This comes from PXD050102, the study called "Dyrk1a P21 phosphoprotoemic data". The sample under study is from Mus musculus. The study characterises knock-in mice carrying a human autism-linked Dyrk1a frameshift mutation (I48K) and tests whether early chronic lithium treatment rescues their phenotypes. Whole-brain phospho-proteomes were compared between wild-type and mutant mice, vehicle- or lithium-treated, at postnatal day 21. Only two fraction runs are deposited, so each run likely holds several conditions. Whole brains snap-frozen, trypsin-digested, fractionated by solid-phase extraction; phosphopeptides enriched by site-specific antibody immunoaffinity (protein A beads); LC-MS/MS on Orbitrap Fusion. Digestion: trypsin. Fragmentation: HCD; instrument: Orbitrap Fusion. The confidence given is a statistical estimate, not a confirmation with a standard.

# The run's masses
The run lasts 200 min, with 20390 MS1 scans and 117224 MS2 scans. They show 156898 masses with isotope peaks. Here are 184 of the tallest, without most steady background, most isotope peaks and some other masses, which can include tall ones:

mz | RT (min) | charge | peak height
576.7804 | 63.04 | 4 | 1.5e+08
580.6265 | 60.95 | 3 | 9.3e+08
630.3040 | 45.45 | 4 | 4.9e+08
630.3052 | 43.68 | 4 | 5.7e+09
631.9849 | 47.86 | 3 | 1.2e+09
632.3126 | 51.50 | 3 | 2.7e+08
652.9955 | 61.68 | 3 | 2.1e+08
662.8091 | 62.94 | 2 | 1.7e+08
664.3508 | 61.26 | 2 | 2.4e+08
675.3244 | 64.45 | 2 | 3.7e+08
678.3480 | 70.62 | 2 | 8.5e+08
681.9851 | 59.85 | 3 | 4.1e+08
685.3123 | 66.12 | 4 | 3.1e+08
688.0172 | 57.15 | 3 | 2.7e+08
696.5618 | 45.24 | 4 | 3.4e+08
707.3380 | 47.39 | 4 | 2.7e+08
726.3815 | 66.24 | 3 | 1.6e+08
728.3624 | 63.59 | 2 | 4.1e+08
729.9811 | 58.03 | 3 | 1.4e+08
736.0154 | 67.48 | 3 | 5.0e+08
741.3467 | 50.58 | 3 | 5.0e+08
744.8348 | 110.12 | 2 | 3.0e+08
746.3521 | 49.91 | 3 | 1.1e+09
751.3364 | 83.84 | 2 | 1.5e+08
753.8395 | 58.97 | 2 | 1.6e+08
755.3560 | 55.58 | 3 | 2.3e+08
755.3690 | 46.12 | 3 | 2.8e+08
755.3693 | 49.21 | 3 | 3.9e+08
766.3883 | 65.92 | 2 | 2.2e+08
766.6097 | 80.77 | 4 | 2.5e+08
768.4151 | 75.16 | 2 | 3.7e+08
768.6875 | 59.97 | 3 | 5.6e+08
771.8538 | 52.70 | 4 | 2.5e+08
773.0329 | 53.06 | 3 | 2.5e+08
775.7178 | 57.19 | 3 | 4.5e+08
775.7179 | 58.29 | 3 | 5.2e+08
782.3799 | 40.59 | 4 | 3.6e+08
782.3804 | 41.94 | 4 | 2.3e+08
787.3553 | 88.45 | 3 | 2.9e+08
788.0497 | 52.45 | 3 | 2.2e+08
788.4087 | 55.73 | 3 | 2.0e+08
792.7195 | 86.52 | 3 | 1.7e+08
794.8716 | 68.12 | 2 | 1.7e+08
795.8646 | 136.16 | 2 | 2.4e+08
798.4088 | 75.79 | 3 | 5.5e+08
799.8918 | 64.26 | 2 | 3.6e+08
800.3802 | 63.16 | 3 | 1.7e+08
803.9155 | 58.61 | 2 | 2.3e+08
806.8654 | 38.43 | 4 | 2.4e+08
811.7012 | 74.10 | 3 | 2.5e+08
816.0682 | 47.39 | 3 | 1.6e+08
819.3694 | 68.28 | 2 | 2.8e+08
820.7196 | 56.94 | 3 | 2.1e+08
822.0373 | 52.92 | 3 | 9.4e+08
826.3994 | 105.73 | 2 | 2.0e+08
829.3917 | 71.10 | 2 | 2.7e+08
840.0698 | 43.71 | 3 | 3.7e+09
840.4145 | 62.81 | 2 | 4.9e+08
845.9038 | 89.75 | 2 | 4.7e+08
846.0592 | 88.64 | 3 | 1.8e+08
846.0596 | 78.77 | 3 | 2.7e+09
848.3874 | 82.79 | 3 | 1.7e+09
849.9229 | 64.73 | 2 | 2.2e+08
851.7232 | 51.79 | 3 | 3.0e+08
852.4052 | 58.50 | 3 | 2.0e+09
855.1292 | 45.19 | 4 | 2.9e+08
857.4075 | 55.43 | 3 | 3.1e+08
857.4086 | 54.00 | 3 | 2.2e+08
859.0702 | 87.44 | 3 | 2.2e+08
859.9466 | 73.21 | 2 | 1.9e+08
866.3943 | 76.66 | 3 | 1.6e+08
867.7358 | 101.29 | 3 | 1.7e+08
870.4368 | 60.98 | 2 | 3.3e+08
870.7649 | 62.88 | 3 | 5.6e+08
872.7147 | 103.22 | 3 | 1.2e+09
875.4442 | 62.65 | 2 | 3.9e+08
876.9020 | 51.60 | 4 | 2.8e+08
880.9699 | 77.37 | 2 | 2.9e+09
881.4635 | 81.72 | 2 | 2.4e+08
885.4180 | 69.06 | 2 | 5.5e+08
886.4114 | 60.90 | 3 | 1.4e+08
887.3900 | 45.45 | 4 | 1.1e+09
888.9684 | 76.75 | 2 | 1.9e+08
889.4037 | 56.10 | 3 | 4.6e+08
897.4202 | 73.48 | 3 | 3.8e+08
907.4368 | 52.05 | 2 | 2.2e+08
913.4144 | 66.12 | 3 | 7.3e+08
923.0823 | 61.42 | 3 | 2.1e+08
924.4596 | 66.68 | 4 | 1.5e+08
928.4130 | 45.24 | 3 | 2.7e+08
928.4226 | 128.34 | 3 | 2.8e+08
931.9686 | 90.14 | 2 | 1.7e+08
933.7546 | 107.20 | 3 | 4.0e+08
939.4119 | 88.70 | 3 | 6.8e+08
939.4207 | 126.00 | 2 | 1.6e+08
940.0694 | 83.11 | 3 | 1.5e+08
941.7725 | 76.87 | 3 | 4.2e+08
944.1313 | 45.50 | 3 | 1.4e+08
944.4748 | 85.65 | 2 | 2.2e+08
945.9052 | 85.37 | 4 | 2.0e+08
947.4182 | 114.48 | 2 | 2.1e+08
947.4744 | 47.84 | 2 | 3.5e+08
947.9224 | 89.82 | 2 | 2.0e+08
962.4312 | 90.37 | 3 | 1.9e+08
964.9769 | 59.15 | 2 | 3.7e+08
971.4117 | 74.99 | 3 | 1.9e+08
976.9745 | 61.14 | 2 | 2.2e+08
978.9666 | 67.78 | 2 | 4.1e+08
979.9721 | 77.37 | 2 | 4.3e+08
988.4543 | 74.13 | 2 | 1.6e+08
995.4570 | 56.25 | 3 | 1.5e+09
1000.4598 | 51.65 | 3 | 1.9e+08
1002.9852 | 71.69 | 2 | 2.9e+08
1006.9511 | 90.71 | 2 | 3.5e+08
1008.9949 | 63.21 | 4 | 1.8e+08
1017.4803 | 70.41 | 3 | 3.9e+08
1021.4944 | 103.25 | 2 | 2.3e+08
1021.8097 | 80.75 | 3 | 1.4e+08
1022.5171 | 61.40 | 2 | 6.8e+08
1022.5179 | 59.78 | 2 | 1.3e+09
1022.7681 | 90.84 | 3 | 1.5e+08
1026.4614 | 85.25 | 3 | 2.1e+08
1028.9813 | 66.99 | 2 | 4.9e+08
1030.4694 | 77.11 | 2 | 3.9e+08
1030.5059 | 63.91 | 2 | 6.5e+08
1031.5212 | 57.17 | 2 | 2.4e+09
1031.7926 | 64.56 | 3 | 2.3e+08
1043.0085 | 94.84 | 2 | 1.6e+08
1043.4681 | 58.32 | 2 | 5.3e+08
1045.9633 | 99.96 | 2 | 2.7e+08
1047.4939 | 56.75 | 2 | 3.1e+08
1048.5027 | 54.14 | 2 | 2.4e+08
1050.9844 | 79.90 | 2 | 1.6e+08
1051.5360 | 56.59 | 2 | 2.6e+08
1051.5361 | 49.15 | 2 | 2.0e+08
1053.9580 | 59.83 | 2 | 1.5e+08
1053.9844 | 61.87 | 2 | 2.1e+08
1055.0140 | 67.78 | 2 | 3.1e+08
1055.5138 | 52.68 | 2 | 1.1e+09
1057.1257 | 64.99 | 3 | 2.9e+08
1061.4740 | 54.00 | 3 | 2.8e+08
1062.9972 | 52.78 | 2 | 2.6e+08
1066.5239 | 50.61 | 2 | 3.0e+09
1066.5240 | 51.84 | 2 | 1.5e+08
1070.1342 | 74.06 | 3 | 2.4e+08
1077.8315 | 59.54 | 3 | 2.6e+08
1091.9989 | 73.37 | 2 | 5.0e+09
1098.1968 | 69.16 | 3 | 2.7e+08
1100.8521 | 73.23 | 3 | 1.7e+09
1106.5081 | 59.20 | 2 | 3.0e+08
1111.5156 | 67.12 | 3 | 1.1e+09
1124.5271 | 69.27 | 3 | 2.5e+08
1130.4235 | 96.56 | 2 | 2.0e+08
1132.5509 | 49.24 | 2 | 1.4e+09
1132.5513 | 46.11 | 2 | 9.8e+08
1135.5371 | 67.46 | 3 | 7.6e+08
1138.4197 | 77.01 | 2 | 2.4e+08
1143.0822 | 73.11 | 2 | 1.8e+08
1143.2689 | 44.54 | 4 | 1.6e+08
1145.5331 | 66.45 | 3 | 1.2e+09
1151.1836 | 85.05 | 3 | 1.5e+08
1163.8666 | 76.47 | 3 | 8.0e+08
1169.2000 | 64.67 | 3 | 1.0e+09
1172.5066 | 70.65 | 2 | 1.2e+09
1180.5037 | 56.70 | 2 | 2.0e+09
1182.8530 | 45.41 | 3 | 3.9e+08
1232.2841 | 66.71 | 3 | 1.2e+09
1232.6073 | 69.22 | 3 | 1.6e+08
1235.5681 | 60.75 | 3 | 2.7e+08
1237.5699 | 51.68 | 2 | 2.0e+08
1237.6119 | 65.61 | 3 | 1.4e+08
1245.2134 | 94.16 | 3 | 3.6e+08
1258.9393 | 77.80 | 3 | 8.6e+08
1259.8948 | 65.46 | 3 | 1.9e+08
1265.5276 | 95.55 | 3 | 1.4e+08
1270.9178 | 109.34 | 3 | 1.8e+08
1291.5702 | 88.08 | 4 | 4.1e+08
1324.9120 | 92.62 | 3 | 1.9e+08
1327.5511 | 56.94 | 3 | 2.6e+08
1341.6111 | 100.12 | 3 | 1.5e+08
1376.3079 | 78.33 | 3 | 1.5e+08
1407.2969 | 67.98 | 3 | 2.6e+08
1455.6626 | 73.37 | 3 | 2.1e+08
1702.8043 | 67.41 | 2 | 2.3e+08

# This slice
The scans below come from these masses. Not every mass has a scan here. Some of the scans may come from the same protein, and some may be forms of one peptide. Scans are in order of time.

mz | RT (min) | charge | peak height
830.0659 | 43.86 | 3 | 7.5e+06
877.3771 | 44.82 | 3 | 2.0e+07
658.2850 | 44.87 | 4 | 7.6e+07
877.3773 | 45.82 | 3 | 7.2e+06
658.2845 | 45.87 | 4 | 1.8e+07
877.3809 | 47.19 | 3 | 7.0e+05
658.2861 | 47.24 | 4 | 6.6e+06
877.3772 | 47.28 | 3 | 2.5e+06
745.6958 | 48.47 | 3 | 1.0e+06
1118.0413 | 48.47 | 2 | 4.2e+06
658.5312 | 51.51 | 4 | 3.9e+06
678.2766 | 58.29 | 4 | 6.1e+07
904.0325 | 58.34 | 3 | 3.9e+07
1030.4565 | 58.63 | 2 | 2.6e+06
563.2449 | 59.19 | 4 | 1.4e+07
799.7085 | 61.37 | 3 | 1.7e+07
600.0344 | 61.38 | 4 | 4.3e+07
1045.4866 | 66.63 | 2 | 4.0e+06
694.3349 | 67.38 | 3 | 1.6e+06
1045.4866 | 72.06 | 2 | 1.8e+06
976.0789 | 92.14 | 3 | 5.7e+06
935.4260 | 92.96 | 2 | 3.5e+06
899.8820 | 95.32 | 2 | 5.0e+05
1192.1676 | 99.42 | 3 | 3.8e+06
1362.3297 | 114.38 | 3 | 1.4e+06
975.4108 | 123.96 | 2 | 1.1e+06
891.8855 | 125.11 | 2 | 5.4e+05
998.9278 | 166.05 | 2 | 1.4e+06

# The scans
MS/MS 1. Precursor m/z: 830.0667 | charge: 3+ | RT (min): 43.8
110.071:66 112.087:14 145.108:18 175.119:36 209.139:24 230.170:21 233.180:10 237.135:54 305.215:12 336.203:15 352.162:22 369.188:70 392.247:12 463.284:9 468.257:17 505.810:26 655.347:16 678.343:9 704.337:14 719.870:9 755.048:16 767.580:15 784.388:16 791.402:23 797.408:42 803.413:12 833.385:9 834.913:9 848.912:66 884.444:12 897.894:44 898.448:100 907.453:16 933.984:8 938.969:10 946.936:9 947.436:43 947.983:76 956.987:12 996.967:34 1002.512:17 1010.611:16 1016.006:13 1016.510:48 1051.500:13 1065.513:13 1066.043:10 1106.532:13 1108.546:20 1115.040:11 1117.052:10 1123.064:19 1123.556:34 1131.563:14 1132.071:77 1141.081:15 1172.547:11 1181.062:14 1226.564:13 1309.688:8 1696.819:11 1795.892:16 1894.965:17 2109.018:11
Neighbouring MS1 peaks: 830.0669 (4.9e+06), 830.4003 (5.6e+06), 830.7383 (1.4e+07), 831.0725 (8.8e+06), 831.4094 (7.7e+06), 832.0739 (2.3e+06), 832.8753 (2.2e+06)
Proposed sequence: (tmtpro)-WDFTGAFYFVGTVVS(ph)TIGH [very low, 30%]; else (tmtpro)-WDFTGAFYFVGTVVST(ph)IGH [very low, 10%]; else (tmtpro)-SFGPGLGGEC(cam)PRGRVS(ph)GC(cam)PR isolated at M+1 [very low, 5%]
Source protein: Potassium channel subfamily K member 13 (Kcnk13, Q8BTM1), if the peptide is right
Peak assignments for the first candidate: 110.071: imm(H), 305.215: intact tag, 797.408: p-H3PO4+++, 1696.819: b12, 1795.892: b13, 1894.965: b14

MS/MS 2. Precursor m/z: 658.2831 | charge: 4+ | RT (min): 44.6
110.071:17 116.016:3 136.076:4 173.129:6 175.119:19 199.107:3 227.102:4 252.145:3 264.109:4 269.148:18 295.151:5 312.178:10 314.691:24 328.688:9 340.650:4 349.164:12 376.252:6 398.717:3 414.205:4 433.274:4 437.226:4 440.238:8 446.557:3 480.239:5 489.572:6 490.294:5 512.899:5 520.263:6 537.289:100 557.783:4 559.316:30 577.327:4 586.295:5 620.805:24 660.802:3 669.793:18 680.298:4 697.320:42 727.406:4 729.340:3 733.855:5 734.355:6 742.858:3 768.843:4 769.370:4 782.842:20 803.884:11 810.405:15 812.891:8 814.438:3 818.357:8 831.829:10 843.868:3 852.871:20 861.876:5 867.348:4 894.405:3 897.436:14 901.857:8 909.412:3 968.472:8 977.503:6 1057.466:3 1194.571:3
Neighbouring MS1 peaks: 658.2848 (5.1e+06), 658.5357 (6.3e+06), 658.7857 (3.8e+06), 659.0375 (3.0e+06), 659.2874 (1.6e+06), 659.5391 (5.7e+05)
Proposed sequence: (tmtpro)-AGGS(ph)PASYHGS(ph)PEASLC(cam)PQHR [high, 95%]
Source protein: MKIAA1065 protein (Epn2, Q69ZS5)
Peak assignments: 110.071: imm(H), 136.076: imm(Y), 175.119: y1, 199.107: internal PE-CO, 227.102: internal PE, 269.148: y4++, 295.151: y2-NH3, 312.178: y2, 340.650: y5-NH3++, 349.164: y5++, 376.252: b1, 433.274: b2, 440.238: y3, 490.294: b3, 520.263: y4-NH3, 537.289: y4, 557.783: b9-H3PO4++, 559.316: b4-H3PO4, 586.295: b10-H3PO4++, 669.793: b11-H3PO4++, 680.298: y5-NH3, 697.320: y5, 727.406: b6-H3PO4, 729.340: y13-H3PO4++, 782.842: b13-H3PO4++, 810.405: y6, 814.438: b7-H3PO4, 818.357: b14-H3PO4++, 831.829: b13++, 861.876: b15-H3PO4++, 867.348: b14++, 894.405: b7-H2O, 897.436: y7, 901.857: b15-H2O++, 968.472: y8, 977.503: b8-H3PO4, 1057.466: b8-H2O, 1194.571: y10

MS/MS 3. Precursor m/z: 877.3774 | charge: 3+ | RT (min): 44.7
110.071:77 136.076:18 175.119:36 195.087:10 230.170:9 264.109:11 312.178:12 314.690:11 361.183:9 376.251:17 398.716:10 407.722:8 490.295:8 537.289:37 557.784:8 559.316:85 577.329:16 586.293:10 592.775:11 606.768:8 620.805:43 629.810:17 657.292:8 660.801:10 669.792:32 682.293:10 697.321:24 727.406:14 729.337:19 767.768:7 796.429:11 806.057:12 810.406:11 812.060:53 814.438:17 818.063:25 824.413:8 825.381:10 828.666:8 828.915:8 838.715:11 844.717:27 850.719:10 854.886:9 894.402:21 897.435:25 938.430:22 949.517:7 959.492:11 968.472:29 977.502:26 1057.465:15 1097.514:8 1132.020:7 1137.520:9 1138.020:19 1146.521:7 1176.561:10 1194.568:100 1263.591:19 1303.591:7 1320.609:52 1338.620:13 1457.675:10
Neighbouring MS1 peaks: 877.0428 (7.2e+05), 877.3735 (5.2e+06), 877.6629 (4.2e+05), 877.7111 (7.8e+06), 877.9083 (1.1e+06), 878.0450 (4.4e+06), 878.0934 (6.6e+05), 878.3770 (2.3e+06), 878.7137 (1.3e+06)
The same neutral mass as scan 2, at another charge and at about the same time. Shared peaks include scan 2's y1, y2, y4, y5, y6, y7, y8 and y10.
Proposed sequence: (tmtpro)-AGGS(ph)PASYHGS(ph)PEASLC(cam)PQHR [very high, 99%]
Source protein: MKIAA1065 protein (Epn2, Q69ZS5)
Peak assignments: 110.071: imm(H), 136.076: imm(Y), 175.119: y1, 195.087: internal HG, 312.178: y2, 376.251: b1, 490.295: b3, 537.289: y4, 557.784: b9-H3PO4++, 559.316: b4-H3PO4, 586.293: b10-H3PO4++, 606.768: b9++, 657.292: b4, 669.792: b11-H3PO4++, 697.321: y5, 727.406: b6-H3PO4, 729.337: y13-H3PO4++, 810.406: y6, 814.438: b7-H3PO4, 825.381: b6, 844.717: p-H3PO4+++, 894.402: b7-H2O, 897.435: y7, 938.430: y17-H3PO4++, 968.472: y8, 977.502: b8-H3PO4, 1057.465: b8-H2O, 1097.514: y9, 1176.561: y10-H2O, 1194.568: y10, 1263.591: y11-H3PO4, 1320.609: y12-H3PO4, 1457.675: y13-H3PO4

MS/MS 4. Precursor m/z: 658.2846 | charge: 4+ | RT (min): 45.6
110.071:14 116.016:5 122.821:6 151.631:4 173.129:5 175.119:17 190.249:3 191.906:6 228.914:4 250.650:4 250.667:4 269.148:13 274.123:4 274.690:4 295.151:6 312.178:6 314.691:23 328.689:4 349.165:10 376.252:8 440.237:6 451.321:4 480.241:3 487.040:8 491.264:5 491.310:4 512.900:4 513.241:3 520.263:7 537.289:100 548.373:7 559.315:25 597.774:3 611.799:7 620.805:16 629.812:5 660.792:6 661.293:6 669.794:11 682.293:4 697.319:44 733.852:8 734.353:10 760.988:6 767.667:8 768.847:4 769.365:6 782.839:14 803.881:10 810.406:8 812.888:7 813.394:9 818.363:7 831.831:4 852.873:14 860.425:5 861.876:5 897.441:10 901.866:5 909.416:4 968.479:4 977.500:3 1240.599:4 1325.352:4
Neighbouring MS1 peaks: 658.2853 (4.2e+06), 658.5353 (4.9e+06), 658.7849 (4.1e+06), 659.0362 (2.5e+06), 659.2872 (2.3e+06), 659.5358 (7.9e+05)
Same neutral mass as scan 3, in a different charge state. Shared peaks include that scan's b1, y1, y2, y4, y5, y6, y7 and y8.
Proposed sequence: (tmtpro)-AGGS(ph)PASYHGS(ph)PEASLC(cam)PQHR [high, 90%]
Source protein: MKIAA1065 protein (Epn2, Q69ZS5)
Peak assignments: 110.071: imm(H), 175.119: y1, 269.148: y4++, 274.123: internal LC(cam), 295.151: y2-NH3, 312.178: y2, 349.165: y5++, 376.252: b1, 440.237: y3, 520.263: y4-NH3, 537.289: y4, 559.315: b4-H3PO4, 597.774: b9-H2O++, 669.794: b11-H3PO4++, 697.319: y5, 782.839: b13-H3PO4++, 810.406: y6, 818.363: b14-H3PO4++, 831.831: b13++, 861.876: b15-H3PO4++, 897.441: y7, 901.866: b15-H2O++, 968.479: y8, 977.500: b8-H3PO4

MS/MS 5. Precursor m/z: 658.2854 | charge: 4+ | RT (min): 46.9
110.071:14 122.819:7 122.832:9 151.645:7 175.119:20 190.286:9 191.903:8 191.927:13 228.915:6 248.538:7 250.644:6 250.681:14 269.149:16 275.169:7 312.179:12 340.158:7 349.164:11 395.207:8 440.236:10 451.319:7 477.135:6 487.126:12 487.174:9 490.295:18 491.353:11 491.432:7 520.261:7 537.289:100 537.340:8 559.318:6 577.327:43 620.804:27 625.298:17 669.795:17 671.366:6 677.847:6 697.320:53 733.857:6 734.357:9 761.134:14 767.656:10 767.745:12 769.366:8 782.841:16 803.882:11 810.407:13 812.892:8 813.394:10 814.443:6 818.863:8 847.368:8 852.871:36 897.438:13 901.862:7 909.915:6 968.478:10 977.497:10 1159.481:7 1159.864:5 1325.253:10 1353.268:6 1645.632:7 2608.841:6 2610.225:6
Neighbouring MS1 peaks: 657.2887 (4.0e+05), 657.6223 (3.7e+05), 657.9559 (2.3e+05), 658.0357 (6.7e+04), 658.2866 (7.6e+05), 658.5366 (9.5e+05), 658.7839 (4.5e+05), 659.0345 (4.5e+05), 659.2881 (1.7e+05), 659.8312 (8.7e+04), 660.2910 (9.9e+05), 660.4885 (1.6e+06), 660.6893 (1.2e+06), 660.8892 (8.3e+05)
The same neutral mass as scan 3, at another charge, but 2 min later. A modification may sit on another residue here, which would move the fragments between the two sites. Recurring here: scan 3's b3, y1, y2, y4, y5, y6, y7 and y8.
Proposed sequence: (tmtpro)-AGGSPAS(ph)YHGS(ph)PEASLC(cam)PQHR [high, 90%]
Source protein: MKIAA1065 protein (Epn2, Q69ZS5)
Peak assignments: 110.071: imm(H), 175.119: y1, 269.149: y4++, 312.179: y2, 349.164: y5++, 440.236: y3, 490.295: b3, 520.261: y4-NH3, 537.289: y4, 559.318: b4-H2O, 577.327: b4, 669.795: b11-H3PO4++, 697.320: y5, 782.841: b13-H3PO4++, 810.407: y6, 814.443: b7-H3PO4, 897.438: y7, 901.862: b15-H2O++, 968.478: y8, 977.497: b8-H3PO4

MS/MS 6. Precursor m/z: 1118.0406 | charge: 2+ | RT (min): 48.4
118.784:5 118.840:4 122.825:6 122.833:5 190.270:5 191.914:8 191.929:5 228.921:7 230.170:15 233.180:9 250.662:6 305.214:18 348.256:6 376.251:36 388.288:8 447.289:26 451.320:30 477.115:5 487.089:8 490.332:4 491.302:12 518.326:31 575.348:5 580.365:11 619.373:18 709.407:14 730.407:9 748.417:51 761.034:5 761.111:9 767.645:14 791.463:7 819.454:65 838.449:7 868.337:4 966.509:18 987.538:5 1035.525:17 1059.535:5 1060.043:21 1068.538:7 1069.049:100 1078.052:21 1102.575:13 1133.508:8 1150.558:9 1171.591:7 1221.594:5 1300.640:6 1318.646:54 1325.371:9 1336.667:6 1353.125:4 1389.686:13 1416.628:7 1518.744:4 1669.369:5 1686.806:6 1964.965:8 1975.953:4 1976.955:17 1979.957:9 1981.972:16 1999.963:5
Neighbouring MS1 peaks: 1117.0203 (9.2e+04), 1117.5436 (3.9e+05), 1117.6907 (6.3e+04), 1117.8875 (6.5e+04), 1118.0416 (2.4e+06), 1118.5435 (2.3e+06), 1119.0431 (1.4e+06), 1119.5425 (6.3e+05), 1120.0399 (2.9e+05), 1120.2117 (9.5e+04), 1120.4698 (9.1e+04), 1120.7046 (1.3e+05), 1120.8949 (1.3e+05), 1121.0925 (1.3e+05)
Proposed sequence: (tmtpro)-AAATEAPADS(ph)GAEEEK(tmtpro) [very high, 99%]
Source protein: Histone-lysine N-methyltransferase, H3 lysine-79 specific (Dot1l, H9LAN6)
Peak assignments: 305.214: intact tag, 348.256: a1, 376.251: b1, 447.289: b2, 451.320: y1, 490.332: a3, 518.326: b3, 580.365: y2, 619.373: b4, 709.407: y3, 730.407: b5-H2O, 748.417: b5, 791.463: a6, 819.454: b6, 838.449: y4, 966.509: y6, 987.538: b8, 1035.525: y7-H3PO4, 1069.049: p-H3PO4++, 1102.575: b9, 1133.508: y7, 1150.558: y8-H3PO4, 1171.591: b10-H3PO4, 1221.594: y9-H3PO4, 1318.646: y10-H3PO4, 1389.686: y11-H3PO4, 1416.628: y10

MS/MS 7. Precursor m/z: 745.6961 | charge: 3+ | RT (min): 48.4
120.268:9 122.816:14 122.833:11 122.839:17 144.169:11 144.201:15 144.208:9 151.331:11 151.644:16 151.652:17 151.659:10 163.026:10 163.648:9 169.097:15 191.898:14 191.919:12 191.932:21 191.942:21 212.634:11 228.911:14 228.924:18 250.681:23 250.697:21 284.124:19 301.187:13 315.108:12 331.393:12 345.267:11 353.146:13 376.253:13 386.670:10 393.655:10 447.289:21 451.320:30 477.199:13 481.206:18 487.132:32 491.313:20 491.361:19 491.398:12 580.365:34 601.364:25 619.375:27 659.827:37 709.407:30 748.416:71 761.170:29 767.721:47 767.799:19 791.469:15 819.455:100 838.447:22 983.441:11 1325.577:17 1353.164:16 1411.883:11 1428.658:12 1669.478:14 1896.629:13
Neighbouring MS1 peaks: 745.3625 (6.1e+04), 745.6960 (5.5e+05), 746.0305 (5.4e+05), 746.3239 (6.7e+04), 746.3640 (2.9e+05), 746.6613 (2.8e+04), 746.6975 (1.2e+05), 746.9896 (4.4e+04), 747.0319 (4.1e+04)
The same neutral mass as scan 6, in a different charge state and at about the same time. The peaks in common include scan 6's b2, b4, b5, b6, y1, y2, y3 and y4.
Proposed sequence: (tmtpro)-AAATEAPADS(ph)GAEEEK(tmtpro) [very high, 99%]
Source protein: Histone-lysine N-methyltransferase, H3 lysine-79 specific (Dot1l, H9LAN6)
Peak assignments: 284.124: internal PAD, 376.253: b1, 447.289: b2, 451.320: y1, 580.365: y2, 601.364: b4-H2O, 619.375: b4, 659.827: y10-H3PO4++, 709.407: y3, 748.416: b5, 819.455: b6, 838.447: y4

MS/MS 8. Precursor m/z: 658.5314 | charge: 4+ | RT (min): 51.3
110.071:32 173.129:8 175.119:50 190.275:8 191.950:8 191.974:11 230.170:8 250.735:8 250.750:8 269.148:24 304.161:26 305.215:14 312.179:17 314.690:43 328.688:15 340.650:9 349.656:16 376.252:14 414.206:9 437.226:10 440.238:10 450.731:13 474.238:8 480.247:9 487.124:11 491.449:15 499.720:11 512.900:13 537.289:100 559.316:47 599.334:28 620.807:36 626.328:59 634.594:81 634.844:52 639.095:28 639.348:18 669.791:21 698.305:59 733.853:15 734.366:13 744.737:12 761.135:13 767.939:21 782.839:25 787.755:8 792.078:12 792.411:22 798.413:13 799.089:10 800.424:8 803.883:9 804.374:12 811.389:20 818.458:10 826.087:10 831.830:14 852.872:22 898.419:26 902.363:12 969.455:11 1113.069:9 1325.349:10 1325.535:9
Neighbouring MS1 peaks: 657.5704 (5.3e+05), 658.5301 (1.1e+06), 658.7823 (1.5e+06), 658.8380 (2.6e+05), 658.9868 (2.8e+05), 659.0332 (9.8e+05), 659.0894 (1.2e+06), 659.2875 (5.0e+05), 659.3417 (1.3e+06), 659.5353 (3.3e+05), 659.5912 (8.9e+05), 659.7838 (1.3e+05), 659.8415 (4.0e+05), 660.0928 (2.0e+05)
Against scan 5, this peptide measures about 0.98 Da heavier. Shared peaks include that scan's y1 and y2. Shifted by that mass, divided by the ion's charge: scan 5's y5 to 698.305, y5++ to 349.656, y6 to 811.389, y7 to 898.419, y8 to 969.455.
Proposed sequence: (tmtpro)-AGGS(ph)PASYHGS(ph)PEASLC(cam)PQ(deam)HR [high, 85%]
Source protein: MKIAA1065 protein (Epn2, Q69ZS5)
Peak assignments: 110.071: imm(H), 175.119: y1, 305.215: intact tag, 312.179: y2, 349.656: y5++, 376.252: b1, 559.316: b4-H3PO4, 669.791: b11-H3PO4++, 698.305: y5, 782.839: b13-H3PO4++, 811.389: y6, 831.830: b13++, 898.419: y7, 969.455: y8

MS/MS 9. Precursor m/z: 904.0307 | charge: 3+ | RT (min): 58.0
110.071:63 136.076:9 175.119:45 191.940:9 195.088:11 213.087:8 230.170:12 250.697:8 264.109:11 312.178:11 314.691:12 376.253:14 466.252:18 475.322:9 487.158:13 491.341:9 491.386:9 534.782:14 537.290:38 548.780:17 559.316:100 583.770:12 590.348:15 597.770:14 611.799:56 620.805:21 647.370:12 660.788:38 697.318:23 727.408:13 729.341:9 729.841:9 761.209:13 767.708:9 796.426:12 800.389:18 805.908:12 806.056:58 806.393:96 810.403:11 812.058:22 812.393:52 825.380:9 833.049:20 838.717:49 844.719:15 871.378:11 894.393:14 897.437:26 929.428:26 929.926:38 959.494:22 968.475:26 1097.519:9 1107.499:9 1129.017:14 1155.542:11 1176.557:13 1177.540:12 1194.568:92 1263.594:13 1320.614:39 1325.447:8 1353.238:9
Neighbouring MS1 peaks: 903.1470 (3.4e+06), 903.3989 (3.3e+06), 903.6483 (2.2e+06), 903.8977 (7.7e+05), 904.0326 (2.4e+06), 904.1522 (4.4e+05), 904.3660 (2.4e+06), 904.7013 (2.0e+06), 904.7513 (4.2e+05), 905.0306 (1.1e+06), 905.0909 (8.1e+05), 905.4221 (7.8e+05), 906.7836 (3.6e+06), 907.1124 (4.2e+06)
Against scan 5, this peptide measures about 79.96 Da heavier. The peaks in common include scan 5's y1, y2, y4, y5, y6, y7 and y8.
Proposed sequence: (tmtpro)-AGGS(ph)PAS(ph)YHGS(ph)PEASLC(cam)PQHR [moderate, 75%]; else (tmtpro)-AGGS(ph)PASY(ph)HGS(ph)PEASLC(cam)PQHR [very low, 20%]
Localization is not certain.
Source protein: MKIAA1065 protein (Epn2, Q69ZS5)
Peak assignments for the first candidate: 110.071: imm(H), 136.076: imm(Y), 175.119: y1, 195.088: internal HG, 312.178: y2, 376.253: b1, 537.290: y4, 559.316: b4-H3PO4, 597.770: b9-H3PO4++, 697.318: y5, 727.408: b6-H3PO4, 729.341: y13-H3PO4++, 729.841: y13-H3PO4++ iso1, 810.403: y6, 825.380: b6, 871.378: p-H3PO4+++, 897.437: y7, 968.475: y8, 1097.519: y9, 1176.557: y10-H2O, 1177.540: y10-NH3, 1194.568: y10, 1263.594: y11-H3PO4, 1320.614: y12-H3PO4

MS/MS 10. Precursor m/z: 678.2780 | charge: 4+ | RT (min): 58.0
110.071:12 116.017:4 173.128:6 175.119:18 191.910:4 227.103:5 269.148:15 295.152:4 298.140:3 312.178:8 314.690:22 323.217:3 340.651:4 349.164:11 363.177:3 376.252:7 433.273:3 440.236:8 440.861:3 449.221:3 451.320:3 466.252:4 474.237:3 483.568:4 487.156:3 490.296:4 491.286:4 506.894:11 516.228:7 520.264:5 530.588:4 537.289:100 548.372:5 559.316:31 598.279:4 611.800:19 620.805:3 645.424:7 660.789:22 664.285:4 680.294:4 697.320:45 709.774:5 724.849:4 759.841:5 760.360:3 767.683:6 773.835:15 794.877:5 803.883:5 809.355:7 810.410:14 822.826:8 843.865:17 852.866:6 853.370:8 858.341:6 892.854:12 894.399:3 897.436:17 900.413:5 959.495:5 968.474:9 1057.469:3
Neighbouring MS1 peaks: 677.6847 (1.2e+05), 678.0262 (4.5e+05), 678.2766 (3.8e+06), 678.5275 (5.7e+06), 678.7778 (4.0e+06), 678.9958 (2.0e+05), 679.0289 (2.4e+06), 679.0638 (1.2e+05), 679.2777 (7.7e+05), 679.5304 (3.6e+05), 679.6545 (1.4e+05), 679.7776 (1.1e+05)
Against scan 5, the neutral mass is about 79.97 Da heavier. Recurring here: that scan's y3, y4, y4++, y5, y5++, y6, y7 and y8.
Proposed sequence: (tmtpro)-AGGS(ph)PAS(ph)YHGS(ph)PEASLC(cam)PQHR [high, 85%]; else (tmtpro)-AGGS(ph)PASY(ph)HGS(ph)PEASLC(cam)PQHR [very low, 10%]
Localization is not certain.
Source protein: MKIAA1065 protein (Epn2, Q69ZS5)
Peak assignments for the first candidate: 110.071: imm(H), 175.119: y1, 227.103: internal PE, 269.148: y4++, 295.152: y2-NH3, 298.140: internal PEA, 312.178: y2, 340.651: y5-NH3++, 349.164: y5++, 363.177: internal PQH, 376.252: b1, 433.273: b2, 440.236: y3, 449.221: y7++, 490.296: b3, 520.264: y4-NH3, 537.289: y4, 559.316: b4-H3PO4, 680.294: y5-NH3, 697.320: y5, 709.774: b11-H3PO4++, 810.410: y6, 822.826: b13-H3PO4++, 858.341: b14-H3PO4++, 894.399: b7-H3PO4, 897.436: y7, 968.474: y8, 1057.469: b8-H3PO4

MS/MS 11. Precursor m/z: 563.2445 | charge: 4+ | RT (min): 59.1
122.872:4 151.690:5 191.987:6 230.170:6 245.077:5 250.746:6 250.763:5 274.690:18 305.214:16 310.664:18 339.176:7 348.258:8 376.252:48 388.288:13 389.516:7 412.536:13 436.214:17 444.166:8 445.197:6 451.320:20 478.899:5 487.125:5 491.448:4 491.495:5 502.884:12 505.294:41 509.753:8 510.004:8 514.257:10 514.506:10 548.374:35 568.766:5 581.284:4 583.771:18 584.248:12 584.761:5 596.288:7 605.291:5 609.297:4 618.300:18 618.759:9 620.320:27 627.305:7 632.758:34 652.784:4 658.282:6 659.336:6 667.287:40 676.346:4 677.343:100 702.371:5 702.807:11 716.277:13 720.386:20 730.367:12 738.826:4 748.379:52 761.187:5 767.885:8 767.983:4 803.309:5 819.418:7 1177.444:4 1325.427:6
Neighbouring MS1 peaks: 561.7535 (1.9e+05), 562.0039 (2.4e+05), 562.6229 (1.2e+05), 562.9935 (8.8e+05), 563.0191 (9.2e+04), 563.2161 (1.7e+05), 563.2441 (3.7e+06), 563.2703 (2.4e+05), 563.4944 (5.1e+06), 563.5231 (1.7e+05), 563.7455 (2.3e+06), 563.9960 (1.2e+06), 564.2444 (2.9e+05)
Proposed sequence: none found

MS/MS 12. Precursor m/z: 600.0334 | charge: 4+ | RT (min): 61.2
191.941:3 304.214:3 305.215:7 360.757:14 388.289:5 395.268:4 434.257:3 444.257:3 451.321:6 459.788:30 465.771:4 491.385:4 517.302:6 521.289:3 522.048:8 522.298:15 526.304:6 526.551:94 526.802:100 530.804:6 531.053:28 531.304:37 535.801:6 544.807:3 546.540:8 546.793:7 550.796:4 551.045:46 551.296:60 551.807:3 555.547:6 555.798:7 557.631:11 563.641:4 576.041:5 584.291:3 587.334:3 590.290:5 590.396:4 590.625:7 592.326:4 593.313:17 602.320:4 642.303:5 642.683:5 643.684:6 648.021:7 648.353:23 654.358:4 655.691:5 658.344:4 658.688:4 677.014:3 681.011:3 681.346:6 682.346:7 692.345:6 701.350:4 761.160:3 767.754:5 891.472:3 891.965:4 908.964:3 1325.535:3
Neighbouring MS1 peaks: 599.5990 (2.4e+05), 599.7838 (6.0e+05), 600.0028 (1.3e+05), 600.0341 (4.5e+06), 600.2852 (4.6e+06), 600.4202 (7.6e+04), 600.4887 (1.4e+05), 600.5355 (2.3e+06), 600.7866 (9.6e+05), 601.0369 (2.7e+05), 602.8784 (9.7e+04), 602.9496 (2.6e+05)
Proposed sequence: (tmtpro)-ESALS(ph)RAS(ph)DES(ph)LRK(tmtpro) [high, 85%]
Source protein: Sodium-dependent phosphate transporter 2 (Slc20a2, Q80UP8)
Peak assignments: 304.214: y2++, 305.215: intact tag, 360.757: y3++, 395.268: y4-H3PO4++, 434.257: b1, 444.257: y4++, 451.321: y1, 459.788: y5-H3PO4++, 465.771: b6-H3PO4++, 517.302: y6-H3PO4++, 521.289: b2, 590.396: y2-NH3, 592.326: b3, 642.303: b9-H3PO4++

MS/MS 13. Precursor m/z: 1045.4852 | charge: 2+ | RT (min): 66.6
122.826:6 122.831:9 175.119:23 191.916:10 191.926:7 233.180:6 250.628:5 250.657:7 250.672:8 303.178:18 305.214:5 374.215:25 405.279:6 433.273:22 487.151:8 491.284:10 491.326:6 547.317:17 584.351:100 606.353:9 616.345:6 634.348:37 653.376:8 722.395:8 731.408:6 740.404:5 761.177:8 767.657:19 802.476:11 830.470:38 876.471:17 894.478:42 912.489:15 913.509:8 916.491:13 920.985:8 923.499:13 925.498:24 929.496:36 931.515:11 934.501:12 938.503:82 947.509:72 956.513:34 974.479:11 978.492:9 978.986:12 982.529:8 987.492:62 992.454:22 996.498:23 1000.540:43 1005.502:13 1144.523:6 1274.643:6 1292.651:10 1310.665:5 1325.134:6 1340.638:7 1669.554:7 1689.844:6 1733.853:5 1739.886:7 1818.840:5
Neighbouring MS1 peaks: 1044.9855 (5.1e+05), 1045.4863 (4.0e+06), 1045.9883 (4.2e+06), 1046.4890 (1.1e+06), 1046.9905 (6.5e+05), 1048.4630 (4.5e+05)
Proposed sequence: (tmtpro)-QNSPVTS(ph)PGSS(ph)PLAQR [high, 95%]
Source protein: E3 ubiquitin-protein ligase CBL-B (Cblb, Q3TTA7)
Peak assignments: 175.119: y1, 303.178: y2, 305.214: intact tag, 374.215: y3, 405.279: a1, 433.273: b1, 547.317: b2, 584.351: y5, 606.353: a3, 634.348: b3, 653.376: y6-H3PO4, 731.408: b4, 740.404: y7-H3PO4, 802.476: a5, 830.470: b5, 894.478: y9-H3PO4, 913.509: b6-H2O, 931.515: b6, 992.454: y9, 996.498: p-H3PO4++, 1000.540: b7-H3PO4

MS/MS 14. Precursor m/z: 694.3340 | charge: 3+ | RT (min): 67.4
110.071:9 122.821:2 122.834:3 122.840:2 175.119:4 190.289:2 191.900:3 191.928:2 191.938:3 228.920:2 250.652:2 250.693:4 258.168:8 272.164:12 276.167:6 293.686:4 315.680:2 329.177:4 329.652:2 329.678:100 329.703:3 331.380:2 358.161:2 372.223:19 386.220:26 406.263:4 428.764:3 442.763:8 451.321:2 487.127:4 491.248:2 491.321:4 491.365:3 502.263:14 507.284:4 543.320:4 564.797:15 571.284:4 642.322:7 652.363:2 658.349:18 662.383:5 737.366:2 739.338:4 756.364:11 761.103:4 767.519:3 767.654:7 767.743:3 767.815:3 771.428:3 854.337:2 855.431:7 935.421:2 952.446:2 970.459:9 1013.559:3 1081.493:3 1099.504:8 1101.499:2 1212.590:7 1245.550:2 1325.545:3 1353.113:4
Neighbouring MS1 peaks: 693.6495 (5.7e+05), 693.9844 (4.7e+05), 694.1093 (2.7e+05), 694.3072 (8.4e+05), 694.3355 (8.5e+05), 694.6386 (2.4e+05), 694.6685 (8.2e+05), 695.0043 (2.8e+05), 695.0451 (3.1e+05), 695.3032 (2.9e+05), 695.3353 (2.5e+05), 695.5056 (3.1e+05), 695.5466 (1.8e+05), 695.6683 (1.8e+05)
Proposed sequence: (tmtpro)-THDILEDVNAS(ph)PETR [very high, 99%]
Source protein: Nuclear receptor coactivator 3 (Ncoa3, O09000)
Peak assignments: 110.071: imm(H), 175.119: y1, 272.164: b2++, 276.167: y2, 329.678: b3++, 358.161: internal LED, 386.220: b4++, 406.263: b1, 442.763: b5++, 502.263: y4, 507.284: b6++, 543.320: b2, 564.797: b7++, 571.284: y5-H3PO4, 642.322: y6-H3PO4, 658.349: b3, 756.364: y7-H3PO4, 771.428: b4, 854.337: y7, 855.431: y8-H3PO4, 970.459: y9-H3PO4, 1013.559: b6, 1099.504: y10-H3PO4, 1212.590: y11-H3PO4

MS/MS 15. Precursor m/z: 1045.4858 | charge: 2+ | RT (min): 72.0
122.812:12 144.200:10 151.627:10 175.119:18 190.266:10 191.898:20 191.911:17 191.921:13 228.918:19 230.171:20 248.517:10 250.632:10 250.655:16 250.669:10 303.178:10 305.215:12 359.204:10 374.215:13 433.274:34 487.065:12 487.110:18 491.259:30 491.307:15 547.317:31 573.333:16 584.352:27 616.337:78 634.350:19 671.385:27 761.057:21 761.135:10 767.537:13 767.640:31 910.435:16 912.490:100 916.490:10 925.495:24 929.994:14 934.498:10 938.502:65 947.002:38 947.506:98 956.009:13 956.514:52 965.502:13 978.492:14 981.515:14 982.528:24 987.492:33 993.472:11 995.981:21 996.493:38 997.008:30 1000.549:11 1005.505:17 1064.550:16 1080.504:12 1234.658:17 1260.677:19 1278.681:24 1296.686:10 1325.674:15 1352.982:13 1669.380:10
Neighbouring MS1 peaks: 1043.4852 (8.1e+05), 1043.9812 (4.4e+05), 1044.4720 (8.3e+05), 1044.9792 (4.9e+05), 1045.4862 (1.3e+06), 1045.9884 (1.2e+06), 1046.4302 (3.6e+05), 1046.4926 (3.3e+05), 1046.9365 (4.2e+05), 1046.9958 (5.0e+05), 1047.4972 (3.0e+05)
The same precursor as scan 13, but 5 min later. A modification may sit on another residue here, which would move the fragments between the two sites. The peaks in common include that scan's b1, b2, y1, y2, y3 and y5.
Proposed sequence: (tmtpro)-QNS(ph)PVTS(ph)PGSSPLAQR [very high, 98%]
Source protein: E3 ubiquitin-protein ligase CBL-B (Cblb, Q3TTA7)
Peak assignments: 175.119: y1, 303.178: y2, 305.215: intact tag, 374.215: y3, 433.274: b1, 491.259: y10-H3PO4++, 547.317: b2, 584.352: y5, 616.337: b3-H3PO4, 671.385: y6, 910.435: b5, 912.490: y9, 981.515: y10-H3PO4, 993.472: b6-H2O, 996.493: p-H3PO4++, 1080.504: b7-H3PO4, 1278.681: y13-H3PO4

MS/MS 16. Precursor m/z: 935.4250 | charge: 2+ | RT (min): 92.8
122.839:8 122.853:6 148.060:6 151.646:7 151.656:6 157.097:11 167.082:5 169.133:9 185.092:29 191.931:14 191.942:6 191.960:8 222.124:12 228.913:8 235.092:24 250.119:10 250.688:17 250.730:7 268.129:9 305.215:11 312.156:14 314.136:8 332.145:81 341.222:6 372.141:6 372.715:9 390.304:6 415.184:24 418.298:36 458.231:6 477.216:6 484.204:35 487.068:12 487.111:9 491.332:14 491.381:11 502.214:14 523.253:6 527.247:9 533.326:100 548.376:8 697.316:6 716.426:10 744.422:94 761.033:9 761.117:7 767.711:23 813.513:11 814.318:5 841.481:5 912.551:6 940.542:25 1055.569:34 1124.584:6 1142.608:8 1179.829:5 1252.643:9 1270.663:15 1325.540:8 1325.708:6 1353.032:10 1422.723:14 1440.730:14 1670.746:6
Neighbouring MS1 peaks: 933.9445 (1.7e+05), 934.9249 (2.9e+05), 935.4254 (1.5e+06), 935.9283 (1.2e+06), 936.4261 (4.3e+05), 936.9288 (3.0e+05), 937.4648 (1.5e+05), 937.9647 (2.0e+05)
Proposed sequence: (tmtpro)-IDPNPVDSQST(ph)PSE [high, 95%]; else (tmtpro)-IDPNPVDSQS(ph)TPSE [very low, 5%]
Localization is not certain.
Source protein: TIP41-like protein (Tiprl, Q8BH58)
Peak assignments for the first candidate: 148.060: y1, 157.097: internal PS-CO, 167.082: internal PS-H2O, 185.092: internal PS, 235.092: y2, 305.215: intact tag, 312.156: internal PVD, 314.136: y3-H2O, 332.145: y3, 390.304: a1, 415.184: y4-H3PO4, 418.298: b1, 502.214: y5-H3PO4, 523.253: internal PNPVD, 527.247: internal PVDSQ, 533.326: b2, 716.426: a4, 744.422: b4, 841.481: b5, 912.551: a6, 940.542: b6, 1055.569: b7, 1124.584: b8-H2O, 1142.608: b8, 1252.643: b9-H2O, 1270.663: b9, 1440.730: b11-H3PO4

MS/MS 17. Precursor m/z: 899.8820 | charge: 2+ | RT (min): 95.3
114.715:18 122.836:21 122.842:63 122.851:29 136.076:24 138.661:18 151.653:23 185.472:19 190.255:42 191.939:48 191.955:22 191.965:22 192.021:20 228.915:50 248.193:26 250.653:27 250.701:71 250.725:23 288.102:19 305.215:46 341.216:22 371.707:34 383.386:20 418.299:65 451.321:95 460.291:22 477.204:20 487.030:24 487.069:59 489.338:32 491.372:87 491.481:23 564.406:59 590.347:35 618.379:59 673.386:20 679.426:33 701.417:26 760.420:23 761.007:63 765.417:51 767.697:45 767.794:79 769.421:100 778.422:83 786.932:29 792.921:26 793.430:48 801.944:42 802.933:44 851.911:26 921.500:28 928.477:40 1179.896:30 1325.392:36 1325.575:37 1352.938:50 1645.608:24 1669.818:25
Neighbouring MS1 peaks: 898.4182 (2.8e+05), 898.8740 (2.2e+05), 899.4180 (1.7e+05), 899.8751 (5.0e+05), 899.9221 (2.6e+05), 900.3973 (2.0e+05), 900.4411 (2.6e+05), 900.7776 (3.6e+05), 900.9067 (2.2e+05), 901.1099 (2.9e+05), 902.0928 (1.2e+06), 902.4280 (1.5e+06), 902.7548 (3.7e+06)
Proposed sequence: (tmtpro)-LAEM(ox)YGGNDS(ph)DLN [low, 50%]
Source protein: Cadherin 9 (Cdh9, F8WHU6), if the peptide is right
Peak assignments: 136.076: imm(Y), 305.215: intact tag, 418.299: b1, 489.338: b2, 618.379: b3, 701.417: b4-CH4SO, 765.417: b4, 921.500: b6-CH4SO, 928.477: b5

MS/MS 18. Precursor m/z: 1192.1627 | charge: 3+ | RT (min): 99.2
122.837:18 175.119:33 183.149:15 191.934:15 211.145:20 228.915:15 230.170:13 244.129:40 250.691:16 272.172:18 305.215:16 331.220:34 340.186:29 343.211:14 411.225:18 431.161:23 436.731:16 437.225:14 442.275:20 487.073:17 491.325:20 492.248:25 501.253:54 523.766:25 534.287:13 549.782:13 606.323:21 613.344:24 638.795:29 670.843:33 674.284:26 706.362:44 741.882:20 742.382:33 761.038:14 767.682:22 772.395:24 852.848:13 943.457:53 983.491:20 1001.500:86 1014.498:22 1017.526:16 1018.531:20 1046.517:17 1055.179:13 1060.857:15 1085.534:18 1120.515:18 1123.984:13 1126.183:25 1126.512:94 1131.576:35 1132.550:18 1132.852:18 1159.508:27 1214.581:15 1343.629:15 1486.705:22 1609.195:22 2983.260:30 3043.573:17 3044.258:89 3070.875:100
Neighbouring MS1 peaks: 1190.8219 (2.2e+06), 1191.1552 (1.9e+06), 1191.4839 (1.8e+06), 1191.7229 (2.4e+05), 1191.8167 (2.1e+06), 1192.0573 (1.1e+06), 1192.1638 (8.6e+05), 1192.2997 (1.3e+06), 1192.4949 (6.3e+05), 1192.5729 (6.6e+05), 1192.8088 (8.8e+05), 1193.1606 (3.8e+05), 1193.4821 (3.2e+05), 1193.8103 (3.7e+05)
Proposed sequence: (ac)-AAMAPGGGGSGSGVNPFLSDS(ph)DEDDDEVAATEDRR [low, 55%]
Source protein: RAB11-binding protein RELCH (Relch, Q148V7), if the peptide is right
Peak assignments: 175.119: y1, 331.220: y2, 523.766: y9++, 638.795: y11++, 852.848: y15-H3PO4++, 1046.517: y9, 1159.508: p-H3PO4+++

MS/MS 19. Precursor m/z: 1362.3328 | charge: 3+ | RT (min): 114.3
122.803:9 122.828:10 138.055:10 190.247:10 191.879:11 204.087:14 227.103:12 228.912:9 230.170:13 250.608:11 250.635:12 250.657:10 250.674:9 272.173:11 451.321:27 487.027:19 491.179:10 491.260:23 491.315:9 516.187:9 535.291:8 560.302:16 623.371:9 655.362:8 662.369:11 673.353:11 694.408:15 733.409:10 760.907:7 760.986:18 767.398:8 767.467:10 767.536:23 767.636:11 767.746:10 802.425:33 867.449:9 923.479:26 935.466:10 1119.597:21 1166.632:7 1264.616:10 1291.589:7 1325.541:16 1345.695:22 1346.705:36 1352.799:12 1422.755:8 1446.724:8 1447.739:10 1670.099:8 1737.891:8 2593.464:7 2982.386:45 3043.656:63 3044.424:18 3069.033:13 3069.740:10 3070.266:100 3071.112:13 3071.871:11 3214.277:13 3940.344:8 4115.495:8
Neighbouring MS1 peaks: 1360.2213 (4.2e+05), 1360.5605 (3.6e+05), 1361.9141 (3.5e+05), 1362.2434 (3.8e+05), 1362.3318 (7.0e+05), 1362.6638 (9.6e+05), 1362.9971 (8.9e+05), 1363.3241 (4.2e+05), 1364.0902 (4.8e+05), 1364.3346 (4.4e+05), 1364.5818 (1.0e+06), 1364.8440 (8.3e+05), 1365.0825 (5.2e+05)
Proposed sequence: (tmtpro)-VEEAS(ph)PPAVQQPTDPAS(ph)PTVATTPEPVGGDAGDK(tmtpro) isolated at M+1 [low, 55%]; else (tmtpro)-VEEAS(ph)PPAVQQPTDPASPTVATT(ph)PEPVGGDAGDK(tmtpro) isolated at M+1 [very low, 10%]; else (tmtpro)-VEEAS(ph)PPAVQQPT(ph)DPASPTVATTPEPVGGDAGDK(tmtpro) isolated at M+1 [very low, 10%]; else (tmtpro)-VEEAS(ph)PPAVQQPTDPASPT(ph)VATTPEPVGGDAGDK(tmtpro) isolated at M+1 [very low, 5%]
Localization is not certain.
Source protein: DNA (cytosine-5)-methyltransferase 3A (Dnmt3a, O88508)
Peak assignments for the first candidate: 451.321: y1, 560.302: y9++, 623.371: y3, 662.369: b3, 673.353: y11++, 694.408: y4, 733.409: b4, 802.425: b5-H3PO4, 923.479: y7, 1119.597: y9, 1166.632: b9-H3PO4, 1264.616: b9, 1345.695: y11, 1346.705: y11 iso1, 1422.755: b11-H3PO4, 3044.424: b26-H2O

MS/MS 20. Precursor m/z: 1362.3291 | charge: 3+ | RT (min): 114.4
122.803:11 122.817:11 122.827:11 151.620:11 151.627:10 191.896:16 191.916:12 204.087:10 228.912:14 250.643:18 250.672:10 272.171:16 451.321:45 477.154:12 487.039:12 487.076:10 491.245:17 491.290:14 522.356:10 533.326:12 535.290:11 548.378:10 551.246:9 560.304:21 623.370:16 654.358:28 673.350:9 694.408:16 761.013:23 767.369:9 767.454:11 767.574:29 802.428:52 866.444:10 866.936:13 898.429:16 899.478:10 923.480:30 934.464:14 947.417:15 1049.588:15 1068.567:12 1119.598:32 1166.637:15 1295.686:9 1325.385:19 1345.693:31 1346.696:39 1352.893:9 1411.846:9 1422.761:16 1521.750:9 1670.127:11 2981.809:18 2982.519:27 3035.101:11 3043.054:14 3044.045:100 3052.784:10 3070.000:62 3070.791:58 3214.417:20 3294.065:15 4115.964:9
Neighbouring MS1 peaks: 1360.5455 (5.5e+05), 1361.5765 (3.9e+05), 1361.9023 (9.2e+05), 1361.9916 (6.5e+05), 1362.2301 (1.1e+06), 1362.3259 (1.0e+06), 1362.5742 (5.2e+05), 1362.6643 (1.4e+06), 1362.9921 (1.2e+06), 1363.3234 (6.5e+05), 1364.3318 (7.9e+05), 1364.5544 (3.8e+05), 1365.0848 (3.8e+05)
Proposed sequence: (tmtpro)-VEEAS(ph)PPAVQQPTDPAS(ph)PTVATTPEPVGGDAGDK(tmtpro) isolated at M+1 [low, 45%]; else (tmtpro)-VEEAS(ph)PPAVQQPTDPASPTVATT(ph)PEPVGGDAGDK(tmtpro) isolated at M+1 [very low, 20%]; else (tmtpro)-VEEAS(ph)PPAVQQPTDPASPT(ph)VATTPEPVGGDAGDK(tmtpro) isolated at M+1 [very low, 5%]; else (tmtpro)-VEEAS(ph)PPAVQQPTDPASPTVAT(ph)TPEPVGGDAGDK(tmtpro) isolated at M+1 [very low, 5%]
Localization is not certain.
Source protein: DNA (cytosine-5)-methyltransferase 3A (Dnmt3a, O88508)
Peak assignments for the first candidate: 451.321: y1, 533.326: b2, 560.304: y9++, 623.370: y3, 673.350: y11++, 694.408: y4, 802.428: b5-H3PO4, 899.478: b6-H3PO4, 923.480: y7, 1119.598: y9, 1166.637: b9-H3PO4, 1345.693: y11, 1346.696: y11 iso1, 1422.761: b11-H3PO4

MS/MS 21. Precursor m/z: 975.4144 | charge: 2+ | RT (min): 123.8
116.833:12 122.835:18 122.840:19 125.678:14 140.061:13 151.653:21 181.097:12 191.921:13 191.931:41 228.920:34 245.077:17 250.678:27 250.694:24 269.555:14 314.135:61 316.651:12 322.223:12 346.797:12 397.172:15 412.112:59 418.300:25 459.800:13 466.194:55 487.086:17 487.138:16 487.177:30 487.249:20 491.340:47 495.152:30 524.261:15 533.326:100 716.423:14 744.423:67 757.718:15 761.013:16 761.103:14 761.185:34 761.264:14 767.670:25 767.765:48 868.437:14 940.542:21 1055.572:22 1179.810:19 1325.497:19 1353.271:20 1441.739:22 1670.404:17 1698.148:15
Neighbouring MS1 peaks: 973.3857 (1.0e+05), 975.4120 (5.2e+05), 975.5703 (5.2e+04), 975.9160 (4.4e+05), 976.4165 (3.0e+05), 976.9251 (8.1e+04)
Compared with scan 16, this peptide measures about 79.98 Da heavier. Recurring here: scan 16's b1, b2, b4, b6 and b7.
Proposed sequence: (tmtpro)-IDPNPVDSQST(ph)PS(ph)E [moderate, 65%]; else (tmtpro)-IDPNPVDS(ph)QSTPS(ph)E [very low, 25%]; else (tmtpro)-IDPNPVDSQS(ph)TPS(ph)E [very low, 10%]
Localization is not certain.
Source protein: TIP41-like protein (Tiprl, Q8BH58)
Peak assignments for the first candidate: 314.135: y3-H3PO4, 412.112: y3, 418.300: b1, 495.152: y4-H3PO4, 533.326: b2, 716.423: a4, 744.423: b4, 940.542: b6, 1055.572: b7

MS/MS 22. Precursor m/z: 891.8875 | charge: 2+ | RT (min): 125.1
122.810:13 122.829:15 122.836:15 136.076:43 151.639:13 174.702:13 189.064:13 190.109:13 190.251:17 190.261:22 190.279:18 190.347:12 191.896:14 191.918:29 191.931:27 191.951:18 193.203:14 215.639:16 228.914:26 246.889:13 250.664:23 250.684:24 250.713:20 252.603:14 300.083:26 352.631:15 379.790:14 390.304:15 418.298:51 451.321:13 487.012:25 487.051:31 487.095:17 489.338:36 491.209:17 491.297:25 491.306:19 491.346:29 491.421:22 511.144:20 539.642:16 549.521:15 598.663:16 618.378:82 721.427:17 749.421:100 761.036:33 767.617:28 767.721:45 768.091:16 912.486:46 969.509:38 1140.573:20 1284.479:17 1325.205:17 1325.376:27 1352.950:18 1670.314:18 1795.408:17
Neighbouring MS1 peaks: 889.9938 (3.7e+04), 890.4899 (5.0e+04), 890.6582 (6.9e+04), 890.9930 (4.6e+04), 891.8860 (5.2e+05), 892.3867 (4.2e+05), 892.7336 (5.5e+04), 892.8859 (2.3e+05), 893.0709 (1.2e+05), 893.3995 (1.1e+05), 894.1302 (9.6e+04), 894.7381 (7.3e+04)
Proposed sequence: (tmtpro)-LAEMYGGNDS(ph)DLN [very high, 99%]
Source protein: Cadherin 9 (Cdh9, F8WHU6)
Peak assignments: 136.076: imm(Y), 390.304: a1, 418.298: b1, 489.338: b2, 511.144: y4-NH3, 618.378: b3, 721.427: a4, 749.421: b4, 912.486: b5, 969.509: b6, 1140.573: b8

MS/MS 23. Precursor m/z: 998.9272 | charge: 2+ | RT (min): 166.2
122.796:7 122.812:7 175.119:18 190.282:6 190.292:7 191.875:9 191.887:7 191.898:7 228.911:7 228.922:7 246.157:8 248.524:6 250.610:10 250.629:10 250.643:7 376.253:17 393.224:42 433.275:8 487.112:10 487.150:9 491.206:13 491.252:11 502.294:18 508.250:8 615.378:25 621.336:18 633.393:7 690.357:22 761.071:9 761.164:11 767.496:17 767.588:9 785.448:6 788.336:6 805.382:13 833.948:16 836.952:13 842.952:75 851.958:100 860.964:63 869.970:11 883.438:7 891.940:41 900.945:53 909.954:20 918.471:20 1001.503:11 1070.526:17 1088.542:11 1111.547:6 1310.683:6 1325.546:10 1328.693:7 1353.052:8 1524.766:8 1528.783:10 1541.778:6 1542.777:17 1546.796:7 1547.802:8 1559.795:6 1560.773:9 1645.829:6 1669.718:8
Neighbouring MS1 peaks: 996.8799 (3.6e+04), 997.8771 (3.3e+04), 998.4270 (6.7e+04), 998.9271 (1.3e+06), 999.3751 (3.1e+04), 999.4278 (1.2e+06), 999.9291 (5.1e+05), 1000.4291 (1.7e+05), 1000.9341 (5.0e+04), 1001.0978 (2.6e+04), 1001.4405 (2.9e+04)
Proposed sequence: (tmtpro)-AGS(ph)IST(ph)LDS(ph)LDFAR [low, 40%]; else (tmtpro)-AGS(ph)IS(ph)TLDS(ph)LDFAR [low, 40%]; else (tmtpro)-AGSIS(ph)T(ph)LDS(ph)LDFAR [very low, 20%]
Localization is not certain.
Source protein: RAB11-binding protein RELCH (Relch, Q148V7)
Peak assignments for the first candidate: 175.119: y1, 246.157: y2, 376.253: b1, 393.224: y3, 433.275: b2, 502.294: b3-H3PO4, 508.250: y4, 615.378: b4-H3PO4, 621.336: y5, 690.357: y6-H3PO4, 788.336: y6, 805.382: y7-H3PO4, 918.471: y8-H3PO4, 1111.547: b8-H3PO4

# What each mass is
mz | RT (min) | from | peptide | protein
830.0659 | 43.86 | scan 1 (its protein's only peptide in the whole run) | (tmtpro)-WDFTGAFYFVGTVVS(ph)TIGH (only a guess) | Kcnk13, if the peptide is right (rests on one peptide)
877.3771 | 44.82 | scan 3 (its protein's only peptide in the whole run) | (tmtpro)-AGGS(ph)PASYHGS(ph)PEASLC(cam)PQHR | Epn2 (rests on one peptide)
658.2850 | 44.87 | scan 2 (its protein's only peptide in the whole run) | (tmtpro)-AGGS(ph)PASYHGS(ph)PEASLC(cam)PQHR | Epn2 (rests on one peptide)
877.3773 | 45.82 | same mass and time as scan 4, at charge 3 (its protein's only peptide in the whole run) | (tmtpro)-AGGS(ph)PASYHGS(ph)PEASLC(cam)PQHR | Epn2 (rests on one peptide)
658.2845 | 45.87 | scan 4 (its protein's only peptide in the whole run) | (tmtpro)-AGGS(ph)PASYHGS(ph)PEASLC(cam)PQHR | Epn2 (rests on one peptide)
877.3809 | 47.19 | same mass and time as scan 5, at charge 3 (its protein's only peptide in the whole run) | (tmtpro)-AGGSPAS(ph)YHGS(ph)PEASLC(cam)PQHR | Epn2 (rests on one peptide)
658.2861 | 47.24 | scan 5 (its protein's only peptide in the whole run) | (tmtpro)-AGGSPAS(ph)YHGS(ph)PEASLC(cam)PQHR | Epn2 (rests on one peptide)
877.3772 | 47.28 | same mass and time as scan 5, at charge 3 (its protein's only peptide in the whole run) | (tmtpro)-AGGSPAS(ph)YHGS(ph)PEASLC(cam)PQHR | Epn2 (rests on one peptide)
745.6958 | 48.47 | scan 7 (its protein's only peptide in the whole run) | (tmtpro)-AAATEAPADS(ph)GAEEEK(tmtpro) | Dot1l (rests on one peptide)
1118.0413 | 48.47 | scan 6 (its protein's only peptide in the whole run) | (tmtpro)-AAATEAPADS(ph)GAEEEK(tmtpro) | Dot1l (rests on one peptide)
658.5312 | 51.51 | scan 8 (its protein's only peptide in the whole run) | (tmtpro)-AGGS(ph)PASYHGS(ph)PEASLC(cam)PQ(deam)HR | Epn2 (rests on one peptide)
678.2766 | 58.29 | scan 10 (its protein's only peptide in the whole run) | (tmtpro)-AGGS(ph)PAS(ph)YHGS(ph)PEASLC(cam)PQHR (site uncertain) | Epn2 (rests on one peptide)
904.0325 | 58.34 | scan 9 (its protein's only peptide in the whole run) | (tmtpro)-AGGS(ph)PAS(ph)YHGS(ph)PEASLC(cam)PQHR (site uncertain) | Epn2 (rests on one peptide)
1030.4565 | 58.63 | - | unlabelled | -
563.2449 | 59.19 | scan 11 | unlabelled | -
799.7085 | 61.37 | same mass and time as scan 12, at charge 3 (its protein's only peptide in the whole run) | (tmtpro)-ESALS(ph)RAS(ph)DES(ph)LRK(tmtpro) | Slc20a2 (rests on one peptide)
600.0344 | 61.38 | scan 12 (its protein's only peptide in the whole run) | (tmtpro)-ESALS(ph)RAS(ph)DES(ph)LRK(tmtpro) | Slc20a2 (rests on one peptide)
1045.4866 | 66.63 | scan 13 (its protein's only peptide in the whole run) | (tmtpro)-QNSPVTS(ph)PGSS(ph)PLAQR | Cblb (rests on one peptide)
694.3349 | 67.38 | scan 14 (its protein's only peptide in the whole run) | (tmtpro)-THDILEDVNAS(ph)PETR | Ncoa3 (rests on one peptide)
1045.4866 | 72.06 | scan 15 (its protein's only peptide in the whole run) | (tmtpro)-QNS(ph)PVTS(ph)PGSSPLAQR | Cblb (rests on one peptide)
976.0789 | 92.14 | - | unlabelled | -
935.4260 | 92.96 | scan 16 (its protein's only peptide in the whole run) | (tmtpro)-IDPNPVDSQST(ph)PSE (site uncertain) | Tiprl (rests on one peptide)
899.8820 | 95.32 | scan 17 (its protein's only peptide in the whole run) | (tmtpro)-LAEM(ox)YGGNDS(ph)DLN (uncertain) | Cdh9, if the peptide is right (rests on one peptide)
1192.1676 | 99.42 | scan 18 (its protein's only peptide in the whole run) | (ac)-AAMAPGGGGSGSGVNPFLSDS(ph)DEDDDEVAATEDRR (uncertain) | Relch, if the peptide is right (rests on one peptide)
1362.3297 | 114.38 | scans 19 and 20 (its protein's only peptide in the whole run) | (tmtpro)-VEEAS(ph)PPAVQQPTDPAS(ph)PTVATTPEPVGGDAGDK(tmtpro) isolated at M+1 (site uncertain) | Dnmt3a (rests on one peptide)
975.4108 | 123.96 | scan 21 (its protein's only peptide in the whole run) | (tmtpro)-IDPNPVDSQST(ph)PS(ph)E (site uncertain) | Tiprl (rests on one peptide)
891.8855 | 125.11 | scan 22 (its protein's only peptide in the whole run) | (tmtpro)-LAEMYGGNDS(ph)DLN | Cdh9 (rests on one peptide)
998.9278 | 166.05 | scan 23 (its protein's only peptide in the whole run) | (tmtpro)-AGS(ph)IST(ph)LDS(ph)LDFAR (site uncertain) | Relch (rests on one peptide)